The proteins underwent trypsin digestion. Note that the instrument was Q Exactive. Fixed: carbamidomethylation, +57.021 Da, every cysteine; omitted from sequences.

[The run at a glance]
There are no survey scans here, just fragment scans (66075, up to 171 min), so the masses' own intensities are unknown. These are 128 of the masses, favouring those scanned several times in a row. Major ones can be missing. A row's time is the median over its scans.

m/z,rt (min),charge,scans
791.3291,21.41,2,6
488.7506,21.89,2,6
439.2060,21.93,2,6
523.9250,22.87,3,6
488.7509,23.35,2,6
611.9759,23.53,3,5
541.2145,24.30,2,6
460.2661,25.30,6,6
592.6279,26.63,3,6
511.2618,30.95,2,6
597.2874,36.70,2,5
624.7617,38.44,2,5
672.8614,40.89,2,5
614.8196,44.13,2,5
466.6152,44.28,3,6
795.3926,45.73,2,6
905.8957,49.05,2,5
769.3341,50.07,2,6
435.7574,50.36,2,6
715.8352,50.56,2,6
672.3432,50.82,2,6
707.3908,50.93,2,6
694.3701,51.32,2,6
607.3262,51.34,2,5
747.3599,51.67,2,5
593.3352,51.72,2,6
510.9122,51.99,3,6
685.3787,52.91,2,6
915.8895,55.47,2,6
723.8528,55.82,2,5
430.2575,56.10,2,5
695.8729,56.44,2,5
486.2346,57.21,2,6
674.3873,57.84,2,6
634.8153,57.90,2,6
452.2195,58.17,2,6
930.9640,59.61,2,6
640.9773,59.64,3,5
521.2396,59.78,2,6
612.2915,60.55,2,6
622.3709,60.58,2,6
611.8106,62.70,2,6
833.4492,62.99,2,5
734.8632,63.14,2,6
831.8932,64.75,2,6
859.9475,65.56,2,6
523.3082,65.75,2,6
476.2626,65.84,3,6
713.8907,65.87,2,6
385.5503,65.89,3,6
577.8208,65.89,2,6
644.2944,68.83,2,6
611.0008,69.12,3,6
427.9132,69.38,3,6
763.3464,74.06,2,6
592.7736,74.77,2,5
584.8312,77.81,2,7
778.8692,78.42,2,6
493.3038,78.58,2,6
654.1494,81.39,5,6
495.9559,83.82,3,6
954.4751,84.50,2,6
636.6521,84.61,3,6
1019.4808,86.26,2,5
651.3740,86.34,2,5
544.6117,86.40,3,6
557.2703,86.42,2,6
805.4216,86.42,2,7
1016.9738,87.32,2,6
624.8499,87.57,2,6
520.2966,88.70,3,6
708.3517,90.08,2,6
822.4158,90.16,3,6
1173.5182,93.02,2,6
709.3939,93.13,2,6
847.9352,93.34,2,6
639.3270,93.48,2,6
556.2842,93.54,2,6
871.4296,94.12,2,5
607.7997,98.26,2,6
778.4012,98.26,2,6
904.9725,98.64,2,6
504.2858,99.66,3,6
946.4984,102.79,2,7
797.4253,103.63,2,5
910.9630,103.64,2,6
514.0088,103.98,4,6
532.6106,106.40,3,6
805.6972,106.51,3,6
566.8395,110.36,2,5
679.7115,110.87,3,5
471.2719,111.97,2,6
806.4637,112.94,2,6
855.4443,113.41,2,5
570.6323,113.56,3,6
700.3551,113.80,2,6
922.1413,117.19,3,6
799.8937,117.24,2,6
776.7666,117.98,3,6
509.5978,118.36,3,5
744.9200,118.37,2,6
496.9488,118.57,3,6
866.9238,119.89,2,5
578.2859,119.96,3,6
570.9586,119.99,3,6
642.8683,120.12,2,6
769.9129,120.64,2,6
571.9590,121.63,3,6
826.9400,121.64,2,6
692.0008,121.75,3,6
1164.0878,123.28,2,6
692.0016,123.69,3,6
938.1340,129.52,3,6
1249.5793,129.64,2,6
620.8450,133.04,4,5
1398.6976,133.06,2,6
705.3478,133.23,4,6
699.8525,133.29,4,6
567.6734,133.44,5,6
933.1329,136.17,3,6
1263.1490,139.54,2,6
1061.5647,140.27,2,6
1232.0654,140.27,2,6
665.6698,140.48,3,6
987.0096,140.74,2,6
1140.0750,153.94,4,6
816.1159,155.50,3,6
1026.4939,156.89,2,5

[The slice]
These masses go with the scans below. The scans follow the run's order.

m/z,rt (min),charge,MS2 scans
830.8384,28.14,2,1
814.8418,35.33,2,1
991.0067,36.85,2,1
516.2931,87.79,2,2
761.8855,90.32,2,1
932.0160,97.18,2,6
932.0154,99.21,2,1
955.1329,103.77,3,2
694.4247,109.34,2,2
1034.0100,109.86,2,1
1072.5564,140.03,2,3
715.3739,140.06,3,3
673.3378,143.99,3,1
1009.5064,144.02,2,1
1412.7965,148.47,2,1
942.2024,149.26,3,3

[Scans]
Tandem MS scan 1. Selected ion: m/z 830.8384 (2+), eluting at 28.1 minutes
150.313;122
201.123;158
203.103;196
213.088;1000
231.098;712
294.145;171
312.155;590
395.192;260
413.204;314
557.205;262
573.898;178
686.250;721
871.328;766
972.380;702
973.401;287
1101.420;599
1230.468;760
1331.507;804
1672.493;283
Annotated peaks: 557.205 [y(4)], 686.250 [y(5) +E], 1230.468 [y(10)], 1331.507 [y(11) +T], 231.098 [b(2) +ET], 213.088 [b(2)-H2O], 312.155 [b(3)-H2O], 413.204 [b(4)-H2O], 203.103 [a(2)], 201.123 [int TV]
Peptide call: ETVTAETDQECM[Dioxidation]SK (confidence 0.40)

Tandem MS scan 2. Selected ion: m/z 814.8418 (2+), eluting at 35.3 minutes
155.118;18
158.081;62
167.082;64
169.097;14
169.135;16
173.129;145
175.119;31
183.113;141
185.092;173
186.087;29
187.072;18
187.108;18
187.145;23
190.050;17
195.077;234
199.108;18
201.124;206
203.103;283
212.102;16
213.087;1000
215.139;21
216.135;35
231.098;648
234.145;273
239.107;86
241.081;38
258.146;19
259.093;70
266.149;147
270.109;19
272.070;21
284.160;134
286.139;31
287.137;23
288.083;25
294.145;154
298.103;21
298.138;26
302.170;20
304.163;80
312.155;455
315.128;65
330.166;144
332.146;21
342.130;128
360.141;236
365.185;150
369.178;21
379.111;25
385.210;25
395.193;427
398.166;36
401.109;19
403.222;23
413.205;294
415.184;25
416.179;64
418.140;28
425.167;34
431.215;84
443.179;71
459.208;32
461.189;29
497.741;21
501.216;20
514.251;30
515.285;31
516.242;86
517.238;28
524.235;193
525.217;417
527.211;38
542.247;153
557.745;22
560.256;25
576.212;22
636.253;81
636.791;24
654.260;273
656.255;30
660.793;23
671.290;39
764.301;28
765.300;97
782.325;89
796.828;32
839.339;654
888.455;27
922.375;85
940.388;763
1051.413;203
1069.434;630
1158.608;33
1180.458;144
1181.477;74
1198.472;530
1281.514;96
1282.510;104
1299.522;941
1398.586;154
Annotated peaks: 234.145 [y(2) +SK], 365.185 [y(3) +M], 525.217 [y(4) +C], 654.260 [y(5) +E], 782.325 [y(6) +Q], 1069.434 [y(9) +ATD], 1198.472 [y(10) +E], 1299.522 [y(11) +T], 1398.586 [y(12) +V], 231.098 [b(2) +ET], 330.166 [b(3) +V], 431.215 [b(4) +T], 560.256 [b(5) +E], 216.135 [y(2)-H2O], 636.253 [y(5)-H2O], 764.301 [y(6)-H2O], 765.300 [y(6)-NH3], 1051.413 [y(9)-H2O], 1180.458 [y(10)-H2O], 1281.514 [y(11)-H2O], 213.087 [b(2)-H2O], 312.155 [b(3)-H2O], 413.205 [b(4)-H2O], 542.247 [b(5)-H2O], 203.103 [a(2)], 302.170 [a(3)], 403.222 [a(4)], 173.129 [int TV-CO], 183.113 [int TV-H2O], 201.124 [int TV], 379.111 [int CMS], 416.179 [int ATDQ], 418.140 [int QEC], 1282.510 [y(11)-H2O isotope]
Peptide call: ETVTEATDQECMSK (confidence 0.75)

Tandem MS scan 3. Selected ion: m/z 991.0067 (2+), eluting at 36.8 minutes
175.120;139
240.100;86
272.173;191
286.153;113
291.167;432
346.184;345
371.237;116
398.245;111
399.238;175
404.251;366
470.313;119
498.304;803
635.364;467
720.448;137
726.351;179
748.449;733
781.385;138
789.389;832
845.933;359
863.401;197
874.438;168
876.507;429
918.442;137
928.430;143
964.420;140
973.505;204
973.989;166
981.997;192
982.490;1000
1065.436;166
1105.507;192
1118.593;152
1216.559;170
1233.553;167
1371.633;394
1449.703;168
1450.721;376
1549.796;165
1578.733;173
Annotated peaks: 291.167 [y(3) +GSK], 404.251 [y(4) +I], 863.401 [y(8)], 1105.507 [y(11) +GGQ], 1233.553 [y(12) +Q], 286.153 [b(2) +RE], 399.238 [b(3) +I], 748.449 [b(6) +LHV], 876.507 [b(7) +Q], 1118.593 [b(10) +GGQ], 1449.703 [b(13) +CGN], 789.389 [b(14)++ +Q], 845.933 [b(15)++ +I], 874.438 [b(16)++ +G], 1216.559 [y(12)-NH3], 726.351 [y(14)-H2O++], 371.237 [a(3)], 981.997 [parent-H2O++], 982.490 [parent-NH3++]
Peptide call: REILHVQGGQCGNQIGSK (confidence 0.99)

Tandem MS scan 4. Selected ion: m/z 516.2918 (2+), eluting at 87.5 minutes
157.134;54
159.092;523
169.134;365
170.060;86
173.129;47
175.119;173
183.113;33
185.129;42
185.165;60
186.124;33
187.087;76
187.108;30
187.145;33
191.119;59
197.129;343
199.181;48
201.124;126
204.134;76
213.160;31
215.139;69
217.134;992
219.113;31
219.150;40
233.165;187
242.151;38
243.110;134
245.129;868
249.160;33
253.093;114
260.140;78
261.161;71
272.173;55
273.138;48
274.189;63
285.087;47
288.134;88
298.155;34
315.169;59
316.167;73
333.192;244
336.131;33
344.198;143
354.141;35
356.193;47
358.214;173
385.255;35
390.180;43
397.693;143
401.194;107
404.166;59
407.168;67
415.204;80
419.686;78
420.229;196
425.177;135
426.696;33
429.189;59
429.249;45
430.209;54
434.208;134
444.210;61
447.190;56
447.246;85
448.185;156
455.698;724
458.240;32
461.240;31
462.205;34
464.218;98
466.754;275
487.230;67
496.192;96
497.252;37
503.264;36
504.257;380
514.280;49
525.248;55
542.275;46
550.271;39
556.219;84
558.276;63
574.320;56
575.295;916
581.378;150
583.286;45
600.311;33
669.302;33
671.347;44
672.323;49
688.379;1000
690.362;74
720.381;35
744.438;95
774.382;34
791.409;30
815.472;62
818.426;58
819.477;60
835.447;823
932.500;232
Annotated peaks: 333.192 [y(2) +WK], 504.257 [y(4) +GN], 575.295 [y(5) +A], 688.379 [y(6) +I], 835.447 [y(7) +F], 932.500 [y(8) +P], 466.754 [y(8)++], 197.129 [b(2) +VP], 344.198 [b(3) +F], 316.167 [y(2)-NH3], 430.209 [y(3)-NH3], 487.230 [y(4)-NH3], 671.347 [y(6)-NH3], 818.426 [y(7)-NH3], 458.240 [y(8)-NH3++], 169.134 [a(2)], 157.134 [int IA-CO], 185.129 [int IA], 217.134 [int PF-CO], 233.165 [int FI-CO], 242.151 [int IAG], 243.110 [int AGN], 245.129 [int PF], 261.161 [int FI], 356.193 [int IAGN], 358.214 [int PFI], 429.189 [int AGNW], 429.249 [int PFIA], 600.311 [int PFIAGN], 159.092 [imm(W)]
Peptide call: VPFIAGNWK (confidence 0.99)

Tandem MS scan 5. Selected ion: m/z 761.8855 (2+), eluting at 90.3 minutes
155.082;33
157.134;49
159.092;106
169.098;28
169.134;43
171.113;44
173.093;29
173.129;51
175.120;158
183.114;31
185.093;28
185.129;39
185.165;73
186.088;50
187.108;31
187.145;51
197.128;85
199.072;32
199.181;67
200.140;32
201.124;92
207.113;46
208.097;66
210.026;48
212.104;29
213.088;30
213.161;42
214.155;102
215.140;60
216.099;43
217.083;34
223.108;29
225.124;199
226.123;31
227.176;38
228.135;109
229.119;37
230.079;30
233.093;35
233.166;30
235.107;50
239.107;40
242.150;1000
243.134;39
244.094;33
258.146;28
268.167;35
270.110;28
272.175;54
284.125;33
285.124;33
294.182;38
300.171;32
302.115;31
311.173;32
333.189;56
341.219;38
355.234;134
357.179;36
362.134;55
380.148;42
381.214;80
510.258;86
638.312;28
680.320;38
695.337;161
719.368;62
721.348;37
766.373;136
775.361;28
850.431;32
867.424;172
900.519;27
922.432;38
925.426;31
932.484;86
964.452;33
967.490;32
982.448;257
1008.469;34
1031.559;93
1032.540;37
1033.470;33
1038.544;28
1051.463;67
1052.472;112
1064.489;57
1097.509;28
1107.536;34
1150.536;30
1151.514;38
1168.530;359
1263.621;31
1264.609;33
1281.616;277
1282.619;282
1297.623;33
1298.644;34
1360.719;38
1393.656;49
Annotated peaks: 294.182 [y(2) +FK], 381.214 [y(3) +S], 510.258 [y(4) +E], 638.312 [y(5) +Q], 695.337 [y(6) +G], 766.373 [y(7) +A], 867.424 [y(8) +T], 982.448 [y(9) +D], 1168.530 [y(10) +W], 1281.616 [y(11) +I], 242.150 [b(2) +LQ], 355.234 [b(3) +I], 225.124 [b(2)-NH3], 214.155 [a(2)], 155.082 [int TA-H2O], 173.093 [int TA], 186.088 [int GQ], 199.072 [int DT-H2O], 207.113 [int SF-CO], 217.083 [int DT], 235.107 [int SF], 272.175 [int IW-CO], 300.171 [int IW], 302.115 [int WD], 159.092 [imm(W)], 1282.619 [y(11) isotope]
Peptide call: LQIWDTAGQESFK (confidence 0.99)

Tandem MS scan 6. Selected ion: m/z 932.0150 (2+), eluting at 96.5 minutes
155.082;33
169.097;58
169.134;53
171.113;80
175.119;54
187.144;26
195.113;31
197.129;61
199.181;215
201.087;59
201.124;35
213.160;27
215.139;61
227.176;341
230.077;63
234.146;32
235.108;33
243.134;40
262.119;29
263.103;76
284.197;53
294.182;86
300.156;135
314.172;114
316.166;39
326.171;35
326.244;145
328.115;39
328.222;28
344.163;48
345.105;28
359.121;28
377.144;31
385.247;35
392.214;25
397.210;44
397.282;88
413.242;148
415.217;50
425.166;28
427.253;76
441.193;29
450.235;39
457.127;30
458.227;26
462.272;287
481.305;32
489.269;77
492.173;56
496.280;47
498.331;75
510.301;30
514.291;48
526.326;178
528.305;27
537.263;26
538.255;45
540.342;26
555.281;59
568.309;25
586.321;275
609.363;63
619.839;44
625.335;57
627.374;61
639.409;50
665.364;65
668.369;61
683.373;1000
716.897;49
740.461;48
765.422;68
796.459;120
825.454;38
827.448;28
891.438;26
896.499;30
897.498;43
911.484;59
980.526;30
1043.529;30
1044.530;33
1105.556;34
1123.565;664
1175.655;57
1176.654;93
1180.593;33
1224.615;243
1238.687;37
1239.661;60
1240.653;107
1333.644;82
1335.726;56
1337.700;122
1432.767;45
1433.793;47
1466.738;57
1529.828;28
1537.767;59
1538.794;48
Annotated peaks: 765.422 [y(7)], 1123.565 [y(10) +VCV], 1337.700 [y(12) +TL], 1466.738 [y(13) +E], 1537.767 [y(14) +A], 227.176 [b(2) +LL], 326.244 [b(3) +V], 397.282 [b(4) +A], 526.326 [b(5) +E], 627.374 [b(6) +T], 740.461 [b(7) +L], 1105.556 [y(10)-H2O], 609.363 [b(6)-H2O], 199.181 [a(2)], 498.331 [a(5)], 284.197 [int LVA], 300.156 [int VAE], 314.172 [int EAL], 413.242 [int LVAE], 415.217 [int AETL]
Peptide call: LLVAETLVCVFEALTGK (confidence 0.65)

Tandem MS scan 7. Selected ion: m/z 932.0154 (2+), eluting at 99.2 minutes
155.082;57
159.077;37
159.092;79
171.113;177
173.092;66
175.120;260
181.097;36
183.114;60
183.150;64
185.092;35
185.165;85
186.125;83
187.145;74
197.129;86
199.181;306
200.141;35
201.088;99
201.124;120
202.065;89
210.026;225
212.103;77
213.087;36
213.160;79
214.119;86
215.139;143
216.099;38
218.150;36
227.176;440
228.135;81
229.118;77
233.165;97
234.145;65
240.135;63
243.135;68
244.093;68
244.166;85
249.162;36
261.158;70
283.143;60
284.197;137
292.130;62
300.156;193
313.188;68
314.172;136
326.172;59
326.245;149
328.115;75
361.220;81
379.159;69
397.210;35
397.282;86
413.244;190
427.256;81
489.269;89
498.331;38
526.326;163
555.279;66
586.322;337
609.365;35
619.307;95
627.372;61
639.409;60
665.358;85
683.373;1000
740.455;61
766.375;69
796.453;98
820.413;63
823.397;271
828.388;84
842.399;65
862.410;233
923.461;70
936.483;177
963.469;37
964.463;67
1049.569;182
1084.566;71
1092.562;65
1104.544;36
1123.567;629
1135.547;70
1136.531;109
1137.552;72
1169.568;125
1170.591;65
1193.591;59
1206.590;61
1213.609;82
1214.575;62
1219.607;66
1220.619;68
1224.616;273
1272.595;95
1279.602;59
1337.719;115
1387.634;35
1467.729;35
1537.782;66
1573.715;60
Annotated peaks: 1337.719 [y(12)], 1537.782 [y(14) +AE], 227.176 [b(2) +LL], 326.245 [b(3) +V], 397.282 [b(4) +A], 526.326 [b(5) +E], 627.372 [b(6) +T], 740.455 [b(7) +L], 186.125 [y(2)-H2O], 609.365 [b(6)-H2O], 199.181 [a(2)], 498.331 [a(5)]
Peptide call: LLVAETLVCVFEALTGK (confidence 0.50)

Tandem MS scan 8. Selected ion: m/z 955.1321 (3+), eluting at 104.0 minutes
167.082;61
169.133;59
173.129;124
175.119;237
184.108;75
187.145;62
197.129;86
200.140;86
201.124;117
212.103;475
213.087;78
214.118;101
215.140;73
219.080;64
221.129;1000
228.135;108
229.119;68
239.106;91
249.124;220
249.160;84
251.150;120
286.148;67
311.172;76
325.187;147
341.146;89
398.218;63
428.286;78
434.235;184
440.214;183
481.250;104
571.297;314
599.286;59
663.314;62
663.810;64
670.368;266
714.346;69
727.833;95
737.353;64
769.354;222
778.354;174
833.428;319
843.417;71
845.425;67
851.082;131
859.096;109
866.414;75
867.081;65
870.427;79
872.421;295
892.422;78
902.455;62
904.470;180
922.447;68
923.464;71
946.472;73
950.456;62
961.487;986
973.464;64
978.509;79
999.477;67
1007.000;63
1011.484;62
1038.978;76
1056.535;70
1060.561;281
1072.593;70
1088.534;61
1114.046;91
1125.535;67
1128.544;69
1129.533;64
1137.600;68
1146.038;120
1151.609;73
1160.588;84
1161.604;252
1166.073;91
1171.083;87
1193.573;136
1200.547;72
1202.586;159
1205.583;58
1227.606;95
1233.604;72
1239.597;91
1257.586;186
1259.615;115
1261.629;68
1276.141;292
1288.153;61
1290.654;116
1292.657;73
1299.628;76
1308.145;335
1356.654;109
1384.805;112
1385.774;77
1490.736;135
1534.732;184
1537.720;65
Annotated peaks: 1088.534 [y(21)++], 1146.038 [y(22)++ +D], 571.297 [b(7)], 286.148 [b(7)++], 1056.535 [b(22)++], 1257.586 [b(26)++], 249.124 [b(6)-NH3++]
Peptide call: ARGASAGDSGGGDRVVNQLLTEMDGVNSK selected as M+2 (confidence 0.30); or VEDMVACMFANAATEEHLLLPTSRR selected as M+2 (confidence 0.05)
Different peptides fit this precursor.

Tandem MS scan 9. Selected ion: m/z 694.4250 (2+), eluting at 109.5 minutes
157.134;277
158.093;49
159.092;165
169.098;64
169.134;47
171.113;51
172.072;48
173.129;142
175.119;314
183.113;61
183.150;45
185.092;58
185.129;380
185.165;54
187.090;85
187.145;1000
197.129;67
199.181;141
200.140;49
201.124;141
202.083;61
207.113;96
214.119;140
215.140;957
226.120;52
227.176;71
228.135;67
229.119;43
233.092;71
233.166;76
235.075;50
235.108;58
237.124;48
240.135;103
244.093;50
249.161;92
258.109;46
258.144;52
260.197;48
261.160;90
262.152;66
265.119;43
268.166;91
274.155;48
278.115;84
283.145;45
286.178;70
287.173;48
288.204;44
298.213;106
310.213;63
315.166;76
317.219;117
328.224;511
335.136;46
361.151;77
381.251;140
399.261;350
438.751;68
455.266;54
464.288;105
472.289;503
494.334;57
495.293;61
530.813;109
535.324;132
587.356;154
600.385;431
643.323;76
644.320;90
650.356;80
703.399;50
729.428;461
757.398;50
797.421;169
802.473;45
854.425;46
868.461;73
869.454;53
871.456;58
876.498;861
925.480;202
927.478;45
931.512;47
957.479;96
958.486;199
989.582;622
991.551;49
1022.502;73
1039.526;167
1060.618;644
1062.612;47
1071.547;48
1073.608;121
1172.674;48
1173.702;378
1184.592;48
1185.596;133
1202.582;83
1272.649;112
Annotated peaks: 175.119 [y(1) +R], 288.204 [y(2) +L], 472.289 [y(4) +PS], 600.385 [y(5) +K], 729.428 [y(6) +E], 876.498 [y(7) +F], 438.751 [y(7)++], 989.582 [y(8) +L], 495.293 [y(8)++], 1060.618 [y(9) +A], 530.813 [y(9)++], 1173.702 [y(10) +L], 587.356 [y(10)++], 215.140 [b(2) +TL], 328.224 [b(3) +L], 399.261 [b(4) +A], 158.093 [y(1)-NH3], 455.266 [y(4)-NH3], 197.129 [b(2)-H2O], 310.213 [b(3)-H2O], 381.251 [b(4)-H2O], 494.334 [b(5)-H2O], 187.145 [a(2)], 157.134 [int LA-CO], 173.129 [int SL-CO], 183.113 [int SL-H2O], 185.092 [int PS], 185.129 [int LA], 199.181 [int LL-CO], 201.124 [int SL], 227.176 [int LL], 233.166 [int LF-CO], 240.135 [int EK-H2O], 258.144 [int EK], 261.160 [int LF], 298.213 [int LLA]
Peptide call: TLLALFEKPSLR (confidence 0.99)

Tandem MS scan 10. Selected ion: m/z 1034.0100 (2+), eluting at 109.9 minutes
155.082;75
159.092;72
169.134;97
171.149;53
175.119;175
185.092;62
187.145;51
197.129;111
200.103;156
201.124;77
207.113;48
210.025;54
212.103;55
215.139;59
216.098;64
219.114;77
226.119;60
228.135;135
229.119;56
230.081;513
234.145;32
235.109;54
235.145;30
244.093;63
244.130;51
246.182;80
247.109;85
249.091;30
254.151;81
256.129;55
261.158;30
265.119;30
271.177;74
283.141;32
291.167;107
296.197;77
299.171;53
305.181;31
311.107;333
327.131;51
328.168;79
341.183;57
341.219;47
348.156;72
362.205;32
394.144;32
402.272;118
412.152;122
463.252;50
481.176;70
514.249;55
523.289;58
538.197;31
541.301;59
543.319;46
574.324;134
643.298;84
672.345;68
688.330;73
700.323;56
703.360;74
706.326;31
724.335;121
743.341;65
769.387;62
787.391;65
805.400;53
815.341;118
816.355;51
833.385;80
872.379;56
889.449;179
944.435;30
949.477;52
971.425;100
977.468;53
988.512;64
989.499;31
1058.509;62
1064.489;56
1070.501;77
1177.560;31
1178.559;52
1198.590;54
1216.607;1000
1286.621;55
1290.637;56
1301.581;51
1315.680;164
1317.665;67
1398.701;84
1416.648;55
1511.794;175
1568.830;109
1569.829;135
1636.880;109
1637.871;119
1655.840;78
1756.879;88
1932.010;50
Annotated peaks: 246.182 [y(2) +VK], 402.272 [y(4) +GV], 574.324 [y(6) +GD], 703.360 [y(7) +E], 889.449 [y(8) +W], 988.512 [y(9) +V], 1216.607 [y(11) +PM], 1315.680 [y(12) +V], 1511.794 [y(14) +PV], 1568.830 [y(15) +G], 1655.840 [y(16) +S], 1756.879 [y(17) +T], 311.107 [b(2) +YM[Oxidation]], 412.152 [b(3) +T], 1178.559 [b(11)], 1198.590 [y(11)-H2O], 247.109 [b(2)-CH4SO], 348.156 [b(3)-CH4SO], 394.144 [b(3)-H2O], 481.176 [b(4)-H2O], 538.197 [b(5)-H2O], 688.330 [b(7)-CH4SO], 833.385 [b(8)-H2O], 254.151 [int GPV], 296.197 [int PVV], 328.168 [int VPM], 341.183 [int SGPV], 514.249 [int PMVW], 159.092 [imm(W)], 1569.829 [y(15) isotope]
Peptide call: YM[Oxidation]TSGPVVPMVWEGDGVVK (confidence 0.99)

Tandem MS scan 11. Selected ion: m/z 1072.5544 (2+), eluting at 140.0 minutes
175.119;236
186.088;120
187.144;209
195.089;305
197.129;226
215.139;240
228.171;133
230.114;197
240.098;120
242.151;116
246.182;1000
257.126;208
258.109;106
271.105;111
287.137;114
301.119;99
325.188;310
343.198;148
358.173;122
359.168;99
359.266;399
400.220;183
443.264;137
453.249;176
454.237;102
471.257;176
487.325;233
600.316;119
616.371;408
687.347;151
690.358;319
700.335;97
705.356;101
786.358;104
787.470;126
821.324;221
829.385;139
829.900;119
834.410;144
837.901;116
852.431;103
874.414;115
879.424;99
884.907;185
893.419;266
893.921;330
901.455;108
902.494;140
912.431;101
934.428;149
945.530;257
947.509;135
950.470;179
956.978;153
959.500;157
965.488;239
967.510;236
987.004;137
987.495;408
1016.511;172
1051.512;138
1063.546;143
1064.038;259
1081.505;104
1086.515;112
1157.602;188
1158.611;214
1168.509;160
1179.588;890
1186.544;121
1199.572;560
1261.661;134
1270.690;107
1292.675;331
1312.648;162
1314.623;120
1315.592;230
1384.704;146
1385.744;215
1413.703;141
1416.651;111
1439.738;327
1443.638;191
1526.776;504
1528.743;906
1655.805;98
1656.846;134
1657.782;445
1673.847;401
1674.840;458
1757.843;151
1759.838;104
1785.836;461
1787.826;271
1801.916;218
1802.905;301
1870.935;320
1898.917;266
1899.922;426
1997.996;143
Annotated peaks: 246.182 [y(2) +VK], 359.266 [y(3) +I], 487.325 [y(4) +Q], 616.371 [y(5) +E], 945.530 [y(8) +LTD], 1179.588 [y(10) +PD[Cation:Na]], 1292.675 [y(11) +L], 1439.738 [y(12) +F], 1526.776 [y(13) +S], 1673.847 [y(14) +F], 1801.916 [y(16) +GA], 901.455 [y(16)++], 965.488 [y(17)++ +Q], 215.139 [b(2) +LT], 343.198 [b(3) +Q], 400.220 [b(4) +G], 471.257 [b(5) +A], 705.356 [b(7) +FS], 852.431 [b(8) +F], 1199.572 [b(11) +LPD[Cation:Na]], 1312.648 [b(12) +L], 1413.703 [b(13) +T], 1528.743 [b(14) +D], 1657.782 [b(15) +E], 1785.836 [b(16) +Q], 1898.917 [b(17) +I], 1997.996 [b(18) +V], 228.171 [y(2)-H2O], 956.978 [y(17)-NH3++], 197.129 [b(2)-H2O], 325.188 [b(3)-H2O], 453.249 [b(5)-H2O], 454.237 [b(5)-NH3], 600.316 [b(6)-H2O], 687.347 [b(7)-H2O], 834.410 [b(8)-H2O], 947.509 [b(9)-H2O], 187.144 [a(2)], 443.264 [a(5)], 1757.843 [a(16)], 1870.935 [a(17)], 1063.546 [parent-H2O++], 1064.038 [parent-NH3++], 186.088 [int QG], 230.114 [int TQ], 240.098 [int EQ-H2O], 242.151 [int QI], 257.126 [int QGA], 258.109 [int EQ], 287.137 [int TQG], 358.173 [int TQGA], 1674.840 [y(14) isotope], 1802.905 [y(16) isotope], 1899.922 [b(17) isotope]
Peptide call: LTQGAFSFLPDLTDEQIVK and a sodium ion in place of a proton (+21.982 Da), position not fixed by the fragments (confidence 0.90)

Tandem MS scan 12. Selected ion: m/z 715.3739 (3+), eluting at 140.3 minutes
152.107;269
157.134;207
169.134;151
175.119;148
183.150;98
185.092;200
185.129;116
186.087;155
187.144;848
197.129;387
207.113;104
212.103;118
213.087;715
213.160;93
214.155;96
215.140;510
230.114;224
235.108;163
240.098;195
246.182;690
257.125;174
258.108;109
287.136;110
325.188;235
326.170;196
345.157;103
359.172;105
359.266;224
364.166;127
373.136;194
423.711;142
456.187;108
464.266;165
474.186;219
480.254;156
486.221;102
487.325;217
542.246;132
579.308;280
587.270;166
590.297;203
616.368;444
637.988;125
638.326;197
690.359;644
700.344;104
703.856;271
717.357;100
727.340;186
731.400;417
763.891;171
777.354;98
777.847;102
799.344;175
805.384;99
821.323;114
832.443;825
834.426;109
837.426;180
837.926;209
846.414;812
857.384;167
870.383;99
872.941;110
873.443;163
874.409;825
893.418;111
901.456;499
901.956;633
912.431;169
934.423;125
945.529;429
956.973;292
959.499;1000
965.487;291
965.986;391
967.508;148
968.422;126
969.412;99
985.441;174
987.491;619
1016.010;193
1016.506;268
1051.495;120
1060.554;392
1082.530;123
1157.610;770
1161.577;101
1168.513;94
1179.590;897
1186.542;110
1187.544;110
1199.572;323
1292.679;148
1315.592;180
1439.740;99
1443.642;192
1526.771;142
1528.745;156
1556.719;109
Same neutral mass as scan 11, in a different charge state and at about the same time. The peaks in common include that scan's y(5), y(8), y(10), y(11), y(12), y(13), y(16)++ and y(17)++.
Annotated peaks: 246.182 [y(2) +VK], 359.266 [y(3) +I], 487.325 [y(4) +Q], 616.368 [y(5) +E], 731.400 [y(6) +D], 832.443 [y(7) +T], 945.529 [y(8) +L], 1082.530 [y(9) +D[Cation:Na]], 1179.590 [y(10) +P], 590.297 [y(10)++], 1292.679 [y(11) +L], 1439.740 [y(12) +F], 1526.771 [y(13) +S], 763.891 [y(13)++], 837.426 [y(14)++ +F], 872.941 [y(15)++ +A], 901.456 [y(16)++ +G], 965.487 [y(17)++ +Q], 1016.010 [y(18)++ +T], 215.140 [b(2) +LT], 1199.572 [b(11)], 1528.745 [b(14) +LTD], 464.266 [y(8)-H2O++], 1161.577 [y(10)-H2O], 638.326 [y(11)-NH3++], 956.973 [y(17)-NH3++], 197.129 [b(2)-H2O], 325.188 [b(3)-H2O], 326.170 [b(3)-NH3], 187.144 [a(2)], 257.125 [int QGA], 287.136 [int TQG], 373.136 [int DEQ], 474.186 [int TDEQ], 486.221 [int DEQI], 837.926 [y(14)++ isotope], 873.443 [y(15)++ isotope], 901.956 [y(16)++ isotope], 965.986 [y(17)++ isotope], 1016.506 [y(18)++ isotope]
Peptide call: LTQGAFSFLPDLTDEQIVK and a sodium ion in place of a proton (+21.982 Da), position not fixed by the fragments (confidence 0.90)

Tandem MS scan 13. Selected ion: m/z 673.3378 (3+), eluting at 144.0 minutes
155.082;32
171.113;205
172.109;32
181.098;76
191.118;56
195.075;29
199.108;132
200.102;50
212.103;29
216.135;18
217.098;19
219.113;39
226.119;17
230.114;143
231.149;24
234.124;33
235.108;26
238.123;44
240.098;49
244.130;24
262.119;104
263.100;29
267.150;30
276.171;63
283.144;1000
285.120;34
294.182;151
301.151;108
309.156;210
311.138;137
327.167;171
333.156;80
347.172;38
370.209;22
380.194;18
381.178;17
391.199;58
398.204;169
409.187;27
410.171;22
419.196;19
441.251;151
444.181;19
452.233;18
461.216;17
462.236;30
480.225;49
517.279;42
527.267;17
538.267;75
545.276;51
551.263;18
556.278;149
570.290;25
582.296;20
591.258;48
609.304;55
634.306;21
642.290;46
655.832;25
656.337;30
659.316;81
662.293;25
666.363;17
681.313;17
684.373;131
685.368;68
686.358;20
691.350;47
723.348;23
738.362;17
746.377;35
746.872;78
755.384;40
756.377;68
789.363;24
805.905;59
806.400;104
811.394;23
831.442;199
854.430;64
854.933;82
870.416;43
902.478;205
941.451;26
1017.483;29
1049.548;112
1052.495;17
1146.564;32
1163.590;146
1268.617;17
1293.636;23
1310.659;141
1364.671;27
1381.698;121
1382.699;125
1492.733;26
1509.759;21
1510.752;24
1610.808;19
Annotated peaks: 294.182 [y(2) +FK], 441.251 [y(3) +F], 556.278 [y(4) +D], 684.373 [y(5) +K], 831.442 [y(6) +F], 902.478 [y(7) +A], 1049.548 [y(8) +F], 1163.590 [y(9) +N], 582.296 [y(9)++], 1310.659 [y(10) +F], 655.832 [y(10)++], 1381.698 [y(11) +A], 691.350 [y(11)++], 1509.759 [y(12) +Q], 755.384 [y(12)++], 1610.808 [y(13) +T], 805.905 [y(13)++], 854.430 [y(14)++ +P], 311.138 [b(2) +YF], 276.171 [y(2)-H2O], 538.267 [y(4)-H2O], 666.363 [y(5)-H2O], 1146.564 [y(9)-NH3], 1293.636 [y(10)-NH3], 1364.671 [y(11)-NH3], 1492.733 [y(12)-NH3], 746.377 [y(12)-H2O++], 746.872 [y(12)-NH3++], 723.348 [b(12)-NH3++], 283.144 [a(2)], 380.194 [a(3)], 171.113 [int PT-CO], 172.109 [int QA-CO], 181.098 [int PT-H2O], 191.118 [int AF-CO], 199.108 [int PT], 200.102 [int QA], 212.103 [int TQ-H2O], 216.135 [int KD-CO], 219.113 [int AF], 230.114 [int TQ], 234.124 [int FN-CO], 244.130 [int KD], 262.119 [int FN], 301.151 [int TQA], 309.156 [int PTQ-H2O], 327.167 [int PTQ], 333.156 [int AFN], 347.172 [int QAF], 391.199 [int FKD], 398.204 [int PTQA], 409.187 [int FNF], 410.171 [int DFF], 461.216 [int QAFN], 462.236 [int AFKD], 480.225 [int AFNF], 545.276 [int PTQAF], 659.316 [int PTQAFN], 656.337 [y(10)++ isotope], 806.400 [y(13)++ isotope], 854.933 [y(14)++ isotope], 1382.699 [y(11) isotope], 1510.752 [y(12) isotope]
Peptide call: YFPTQAFNFAFKDFFK (confidence 0.99)

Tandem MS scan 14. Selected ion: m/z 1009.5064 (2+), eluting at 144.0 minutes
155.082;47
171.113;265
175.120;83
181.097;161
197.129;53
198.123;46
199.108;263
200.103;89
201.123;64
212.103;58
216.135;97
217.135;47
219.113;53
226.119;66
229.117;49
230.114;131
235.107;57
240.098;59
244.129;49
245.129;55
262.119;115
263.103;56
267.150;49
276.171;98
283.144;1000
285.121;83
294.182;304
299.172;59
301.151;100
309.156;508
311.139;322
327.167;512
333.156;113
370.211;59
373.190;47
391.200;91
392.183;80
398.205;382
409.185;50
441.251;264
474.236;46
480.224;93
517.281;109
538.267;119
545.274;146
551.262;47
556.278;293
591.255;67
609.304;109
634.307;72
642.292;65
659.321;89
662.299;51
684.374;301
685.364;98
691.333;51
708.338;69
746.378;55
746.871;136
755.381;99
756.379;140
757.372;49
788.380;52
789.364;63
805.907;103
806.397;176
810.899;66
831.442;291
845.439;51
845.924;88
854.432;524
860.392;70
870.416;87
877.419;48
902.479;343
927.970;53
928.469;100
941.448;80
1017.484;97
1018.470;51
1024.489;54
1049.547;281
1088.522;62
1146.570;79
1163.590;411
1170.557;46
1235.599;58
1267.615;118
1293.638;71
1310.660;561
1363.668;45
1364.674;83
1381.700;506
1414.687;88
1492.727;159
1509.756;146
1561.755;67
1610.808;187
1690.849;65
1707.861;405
Same neutral mass as scan 13, at another charge and at about the same time. The peaks in common include that scan's y(9), y(10), y(11), y(12), y(12)++, y(13), y(13)++ and y(14)++.
Annotated peaks: 294.182 [y(2) +FK], 441.251 [y(3) +F], 556.278 [y(4) +D], 684.374 [y(5) +K], 831.442 [y(6) +F], 902.479 [y(7) +A], 1049.547 [y(8) +F], 1163.590 [y(9) +N], 1310.660 [y(10) +F], 1381.700 [y(11) +A], 1509.756 [y(12) +Q], 755.381 [y(12)++], 1610.808 [y(13) +T], 805.907 [y(13)++], 1707.861 [y(14) +P], 854.432 [y(14)++], 927.970 [y(15)++ +F], 311.139 [b(2) +YF], 708.338 [b(6)], 276.171 [y(2)-H2O], 538.267 [y(4)-H2O], 1146.570 [y(9)-NH3], 1293.638 [y(10)-NH3], 1364.674 [y(11)-NH3], 1492.727 [y(12)-NH3], 746.378 [y(12)-H2O++], 746.871 [y(12)-NH3++], 845.924 [y(14)-NH3++], 283.144 [a(2)], 171.113 [int PT-CO], 181.097 [int PT-H2O], 199.108 [int PT], 200.103 [int QA], 212.103 [int TQ-H2O], 216.135 [int KD-CO], 217.135 [int FP-CO], 219.113 [int AF], 230.114 [int TQ], 235.107 [int DF-CO], 244.129 [int KD], 245.129 [int FP], 262.119 [int FN], 263.103 [int DF], 301.151 [int TQA], 309.156 [int PTQ-H2O], 327.167 [int PTQ], 333.156 [int AFN], 391.200 [int FKD], 398.205 [int PTQA], 409.185 [int FNF], 474.236 [int FPTQ], 480.224 [int AFNF], 545.274 [int PTQAF], 659.321 [int PTQAFN], 928.469 [y(15)++ isotope]
Peptide call: YFPTQAFNFAFKDFFK (confidence 0.99)

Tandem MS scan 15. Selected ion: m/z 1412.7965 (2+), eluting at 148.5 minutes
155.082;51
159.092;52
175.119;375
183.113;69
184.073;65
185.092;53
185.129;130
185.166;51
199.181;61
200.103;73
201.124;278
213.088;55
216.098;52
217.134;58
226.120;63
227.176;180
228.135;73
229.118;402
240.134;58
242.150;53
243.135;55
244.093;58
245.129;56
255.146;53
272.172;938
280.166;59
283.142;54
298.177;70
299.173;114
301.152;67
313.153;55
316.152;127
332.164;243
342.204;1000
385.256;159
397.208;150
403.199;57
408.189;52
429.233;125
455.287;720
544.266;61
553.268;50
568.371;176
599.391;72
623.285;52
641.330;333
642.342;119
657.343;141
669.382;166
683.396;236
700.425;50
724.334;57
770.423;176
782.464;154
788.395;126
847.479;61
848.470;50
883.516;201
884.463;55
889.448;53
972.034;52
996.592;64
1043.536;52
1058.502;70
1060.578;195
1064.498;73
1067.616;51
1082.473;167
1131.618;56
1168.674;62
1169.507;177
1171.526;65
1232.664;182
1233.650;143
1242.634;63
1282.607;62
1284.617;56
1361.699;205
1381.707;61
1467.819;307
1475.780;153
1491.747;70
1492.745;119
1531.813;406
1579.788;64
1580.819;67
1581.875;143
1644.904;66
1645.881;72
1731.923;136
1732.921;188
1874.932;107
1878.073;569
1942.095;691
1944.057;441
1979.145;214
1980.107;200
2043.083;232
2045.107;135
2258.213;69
Annotated peaks: 175.119 [y(1) +R], 272.172 [y(2) +P], 385.256 [y(3) +I], 599.391 [y(5) +TL], 700.425 [y(6) +T], 847.479 [y(7) +M[Oxidation]], 1060.578 [y(10) +GGV], 1131.618 [y(11) +A], 1232.664 [y(12) +T], 1361.699 [y(13) +E], 1531.813 [y(15) +GL], 1644.904 [y(16) +L], 1731.923 [y(17) +S], 1942.095 [y(19) +PL], 2043.083 [y(20) +T], 229.118 [b(2) +DL], 342.204 [b(3) +L], 455.287 [b(4) +L], 568.371 [b(5) +L], 683.396 [b(6) +D], 782.464 [b(7) +V], 883.516 [b(8) +T], 255.146 [y(2)-NH3], 1043.536 [y(10)-NH3], 1067.616 [y(11)-CH4SO], 1168.674 [y(12)-CH4SO], 1467.819 [y(15)-CH4SO], 1878.073 [y(19)-CH4SO], 201.124 [a(2)], 199.181 [int LL-CO], 227.176 [int LL], 243.135 [int LE], 280.166 [int VTP-H2O], 298.177 [int VTP], 316.152 [int DVT], 429.233 [int LDVT], 1732.921 [y(17) isotope]
Peptide call: DLLLLDVTPLSLGLETAGGVM[Oxidation]TTLIPR (confidence 0.99)

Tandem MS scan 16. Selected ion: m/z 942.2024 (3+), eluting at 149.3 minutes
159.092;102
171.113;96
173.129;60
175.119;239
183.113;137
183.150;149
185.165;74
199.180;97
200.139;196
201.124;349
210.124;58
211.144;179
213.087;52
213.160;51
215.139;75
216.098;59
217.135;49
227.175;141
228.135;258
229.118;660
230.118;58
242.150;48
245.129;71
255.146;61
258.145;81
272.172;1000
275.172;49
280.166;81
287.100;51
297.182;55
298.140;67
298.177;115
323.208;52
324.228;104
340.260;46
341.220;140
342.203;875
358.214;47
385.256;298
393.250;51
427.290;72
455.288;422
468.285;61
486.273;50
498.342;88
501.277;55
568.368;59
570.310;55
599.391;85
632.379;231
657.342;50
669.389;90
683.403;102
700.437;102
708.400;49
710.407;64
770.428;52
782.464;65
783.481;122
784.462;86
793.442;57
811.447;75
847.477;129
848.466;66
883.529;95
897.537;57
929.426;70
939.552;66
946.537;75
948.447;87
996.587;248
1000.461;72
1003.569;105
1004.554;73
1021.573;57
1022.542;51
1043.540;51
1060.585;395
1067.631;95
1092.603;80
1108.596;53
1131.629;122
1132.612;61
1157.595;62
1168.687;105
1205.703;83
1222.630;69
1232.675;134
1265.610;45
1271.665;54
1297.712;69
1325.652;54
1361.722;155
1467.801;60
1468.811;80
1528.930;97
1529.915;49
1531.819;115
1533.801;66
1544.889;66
The same neutral mass as scan 15, in a different charge state. Shared peaks include that scan's y(5), y(6), y(7), y(10), y(11), y(12), y(13) and y(15).
Annotated peaks: 175.119 [y(1) +R], 272.172 [y(2) +P], 385.256 [y(3) +I], 498.342 [y(4) +L], 599.391 [y(5) +T], 700.437 [y(6) +T], 847.477 [y(7) +M[Oxidation]], 946.537 [y(8) +V], 1003.569 [y(9) +G], 1060.585 [y(10) +G], 1131.629 [y(11) +A], 1232.675 [y(12) +T], 1361.722 [y(13) +E], 1531.819 [y(15) +GL], 229.118 [b(2) +DL], 342.203 [b(3) +L], 455.288 [b(4) +L], 568.368 [b(5) +L], 683.403 [b(6) +D], 782.464 [b(7) +V], 883.529 [b(8) +T], 255.146 [y(2)-NH3], 996.587 [y(10)-CH4SO], 1043.540 [y(10)-NH3], 1067.631 [y(11)-CH4SO], 1297.712 [y(13)-CH4SO], 201.124 [a(2)], 427.290 [a(4)], 171.113 [int LG], 183.150 [int PL-CO], 199.180 [int LL-CO], 211.144 [int PL], 215.139 [int TL], 227.175 [int LL], 258.145 [int SLG], 280.166 [int VTP-H2O], 298.177 [int VTP], 324.228 [int LIP], 340.260 [int LLL], 468.285 [int PLSLG]
Peptide call: DLLLLDVTPLSLGLETAGGVM[Oxidation]TTLIPR (confidence 0.99)

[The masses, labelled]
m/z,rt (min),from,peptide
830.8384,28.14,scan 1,ETVTAETDQECM[Dioxidation]SK (only a guess)
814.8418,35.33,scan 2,ETVTEATDQECMSK (uncertain)
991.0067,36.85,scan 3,REILHVQGGQCGNQIGSK
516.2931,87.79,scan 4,VPFIAGNWK
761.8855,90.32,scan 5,LQIWDTAGQESFK
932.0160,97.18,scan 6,LLVAETLVCVFEALTGK (uncertain)
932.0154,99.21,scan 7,LLVAETLVCVFEALTGK (only a guess)
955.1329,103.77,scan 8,ARGASAGDSGGGDRVVNQLLTEMDGVNSK selected as M+2 (only a guess)
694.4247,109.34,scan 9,TLLALFEKPSLR
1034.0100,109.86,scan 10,YM[Oxidation]TSGPVVPMVWEGDGVVK
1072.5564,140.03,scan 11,LTQGAFSFLPDLTDEQIVK + a sodium ion in place of a proton (+21.982 Da) (site open)
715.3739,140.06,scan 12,LTQGAFSFLPDLTDEQIVK with a sodium ion in place of a proton (+21.982 Da) (unlocalised)
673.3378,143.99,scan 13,YFPTQAFNFAFKDFFK
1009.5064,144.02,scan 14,YFPTQAFNFAFKDFFK
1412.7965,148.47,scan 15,DLLLLDVTPLSLGLETAGGVM[Oxidation]TTLIPR
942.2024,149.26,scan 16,DLLLLDVTPLSLGLETAGGVM[Oxidation]TTLIPR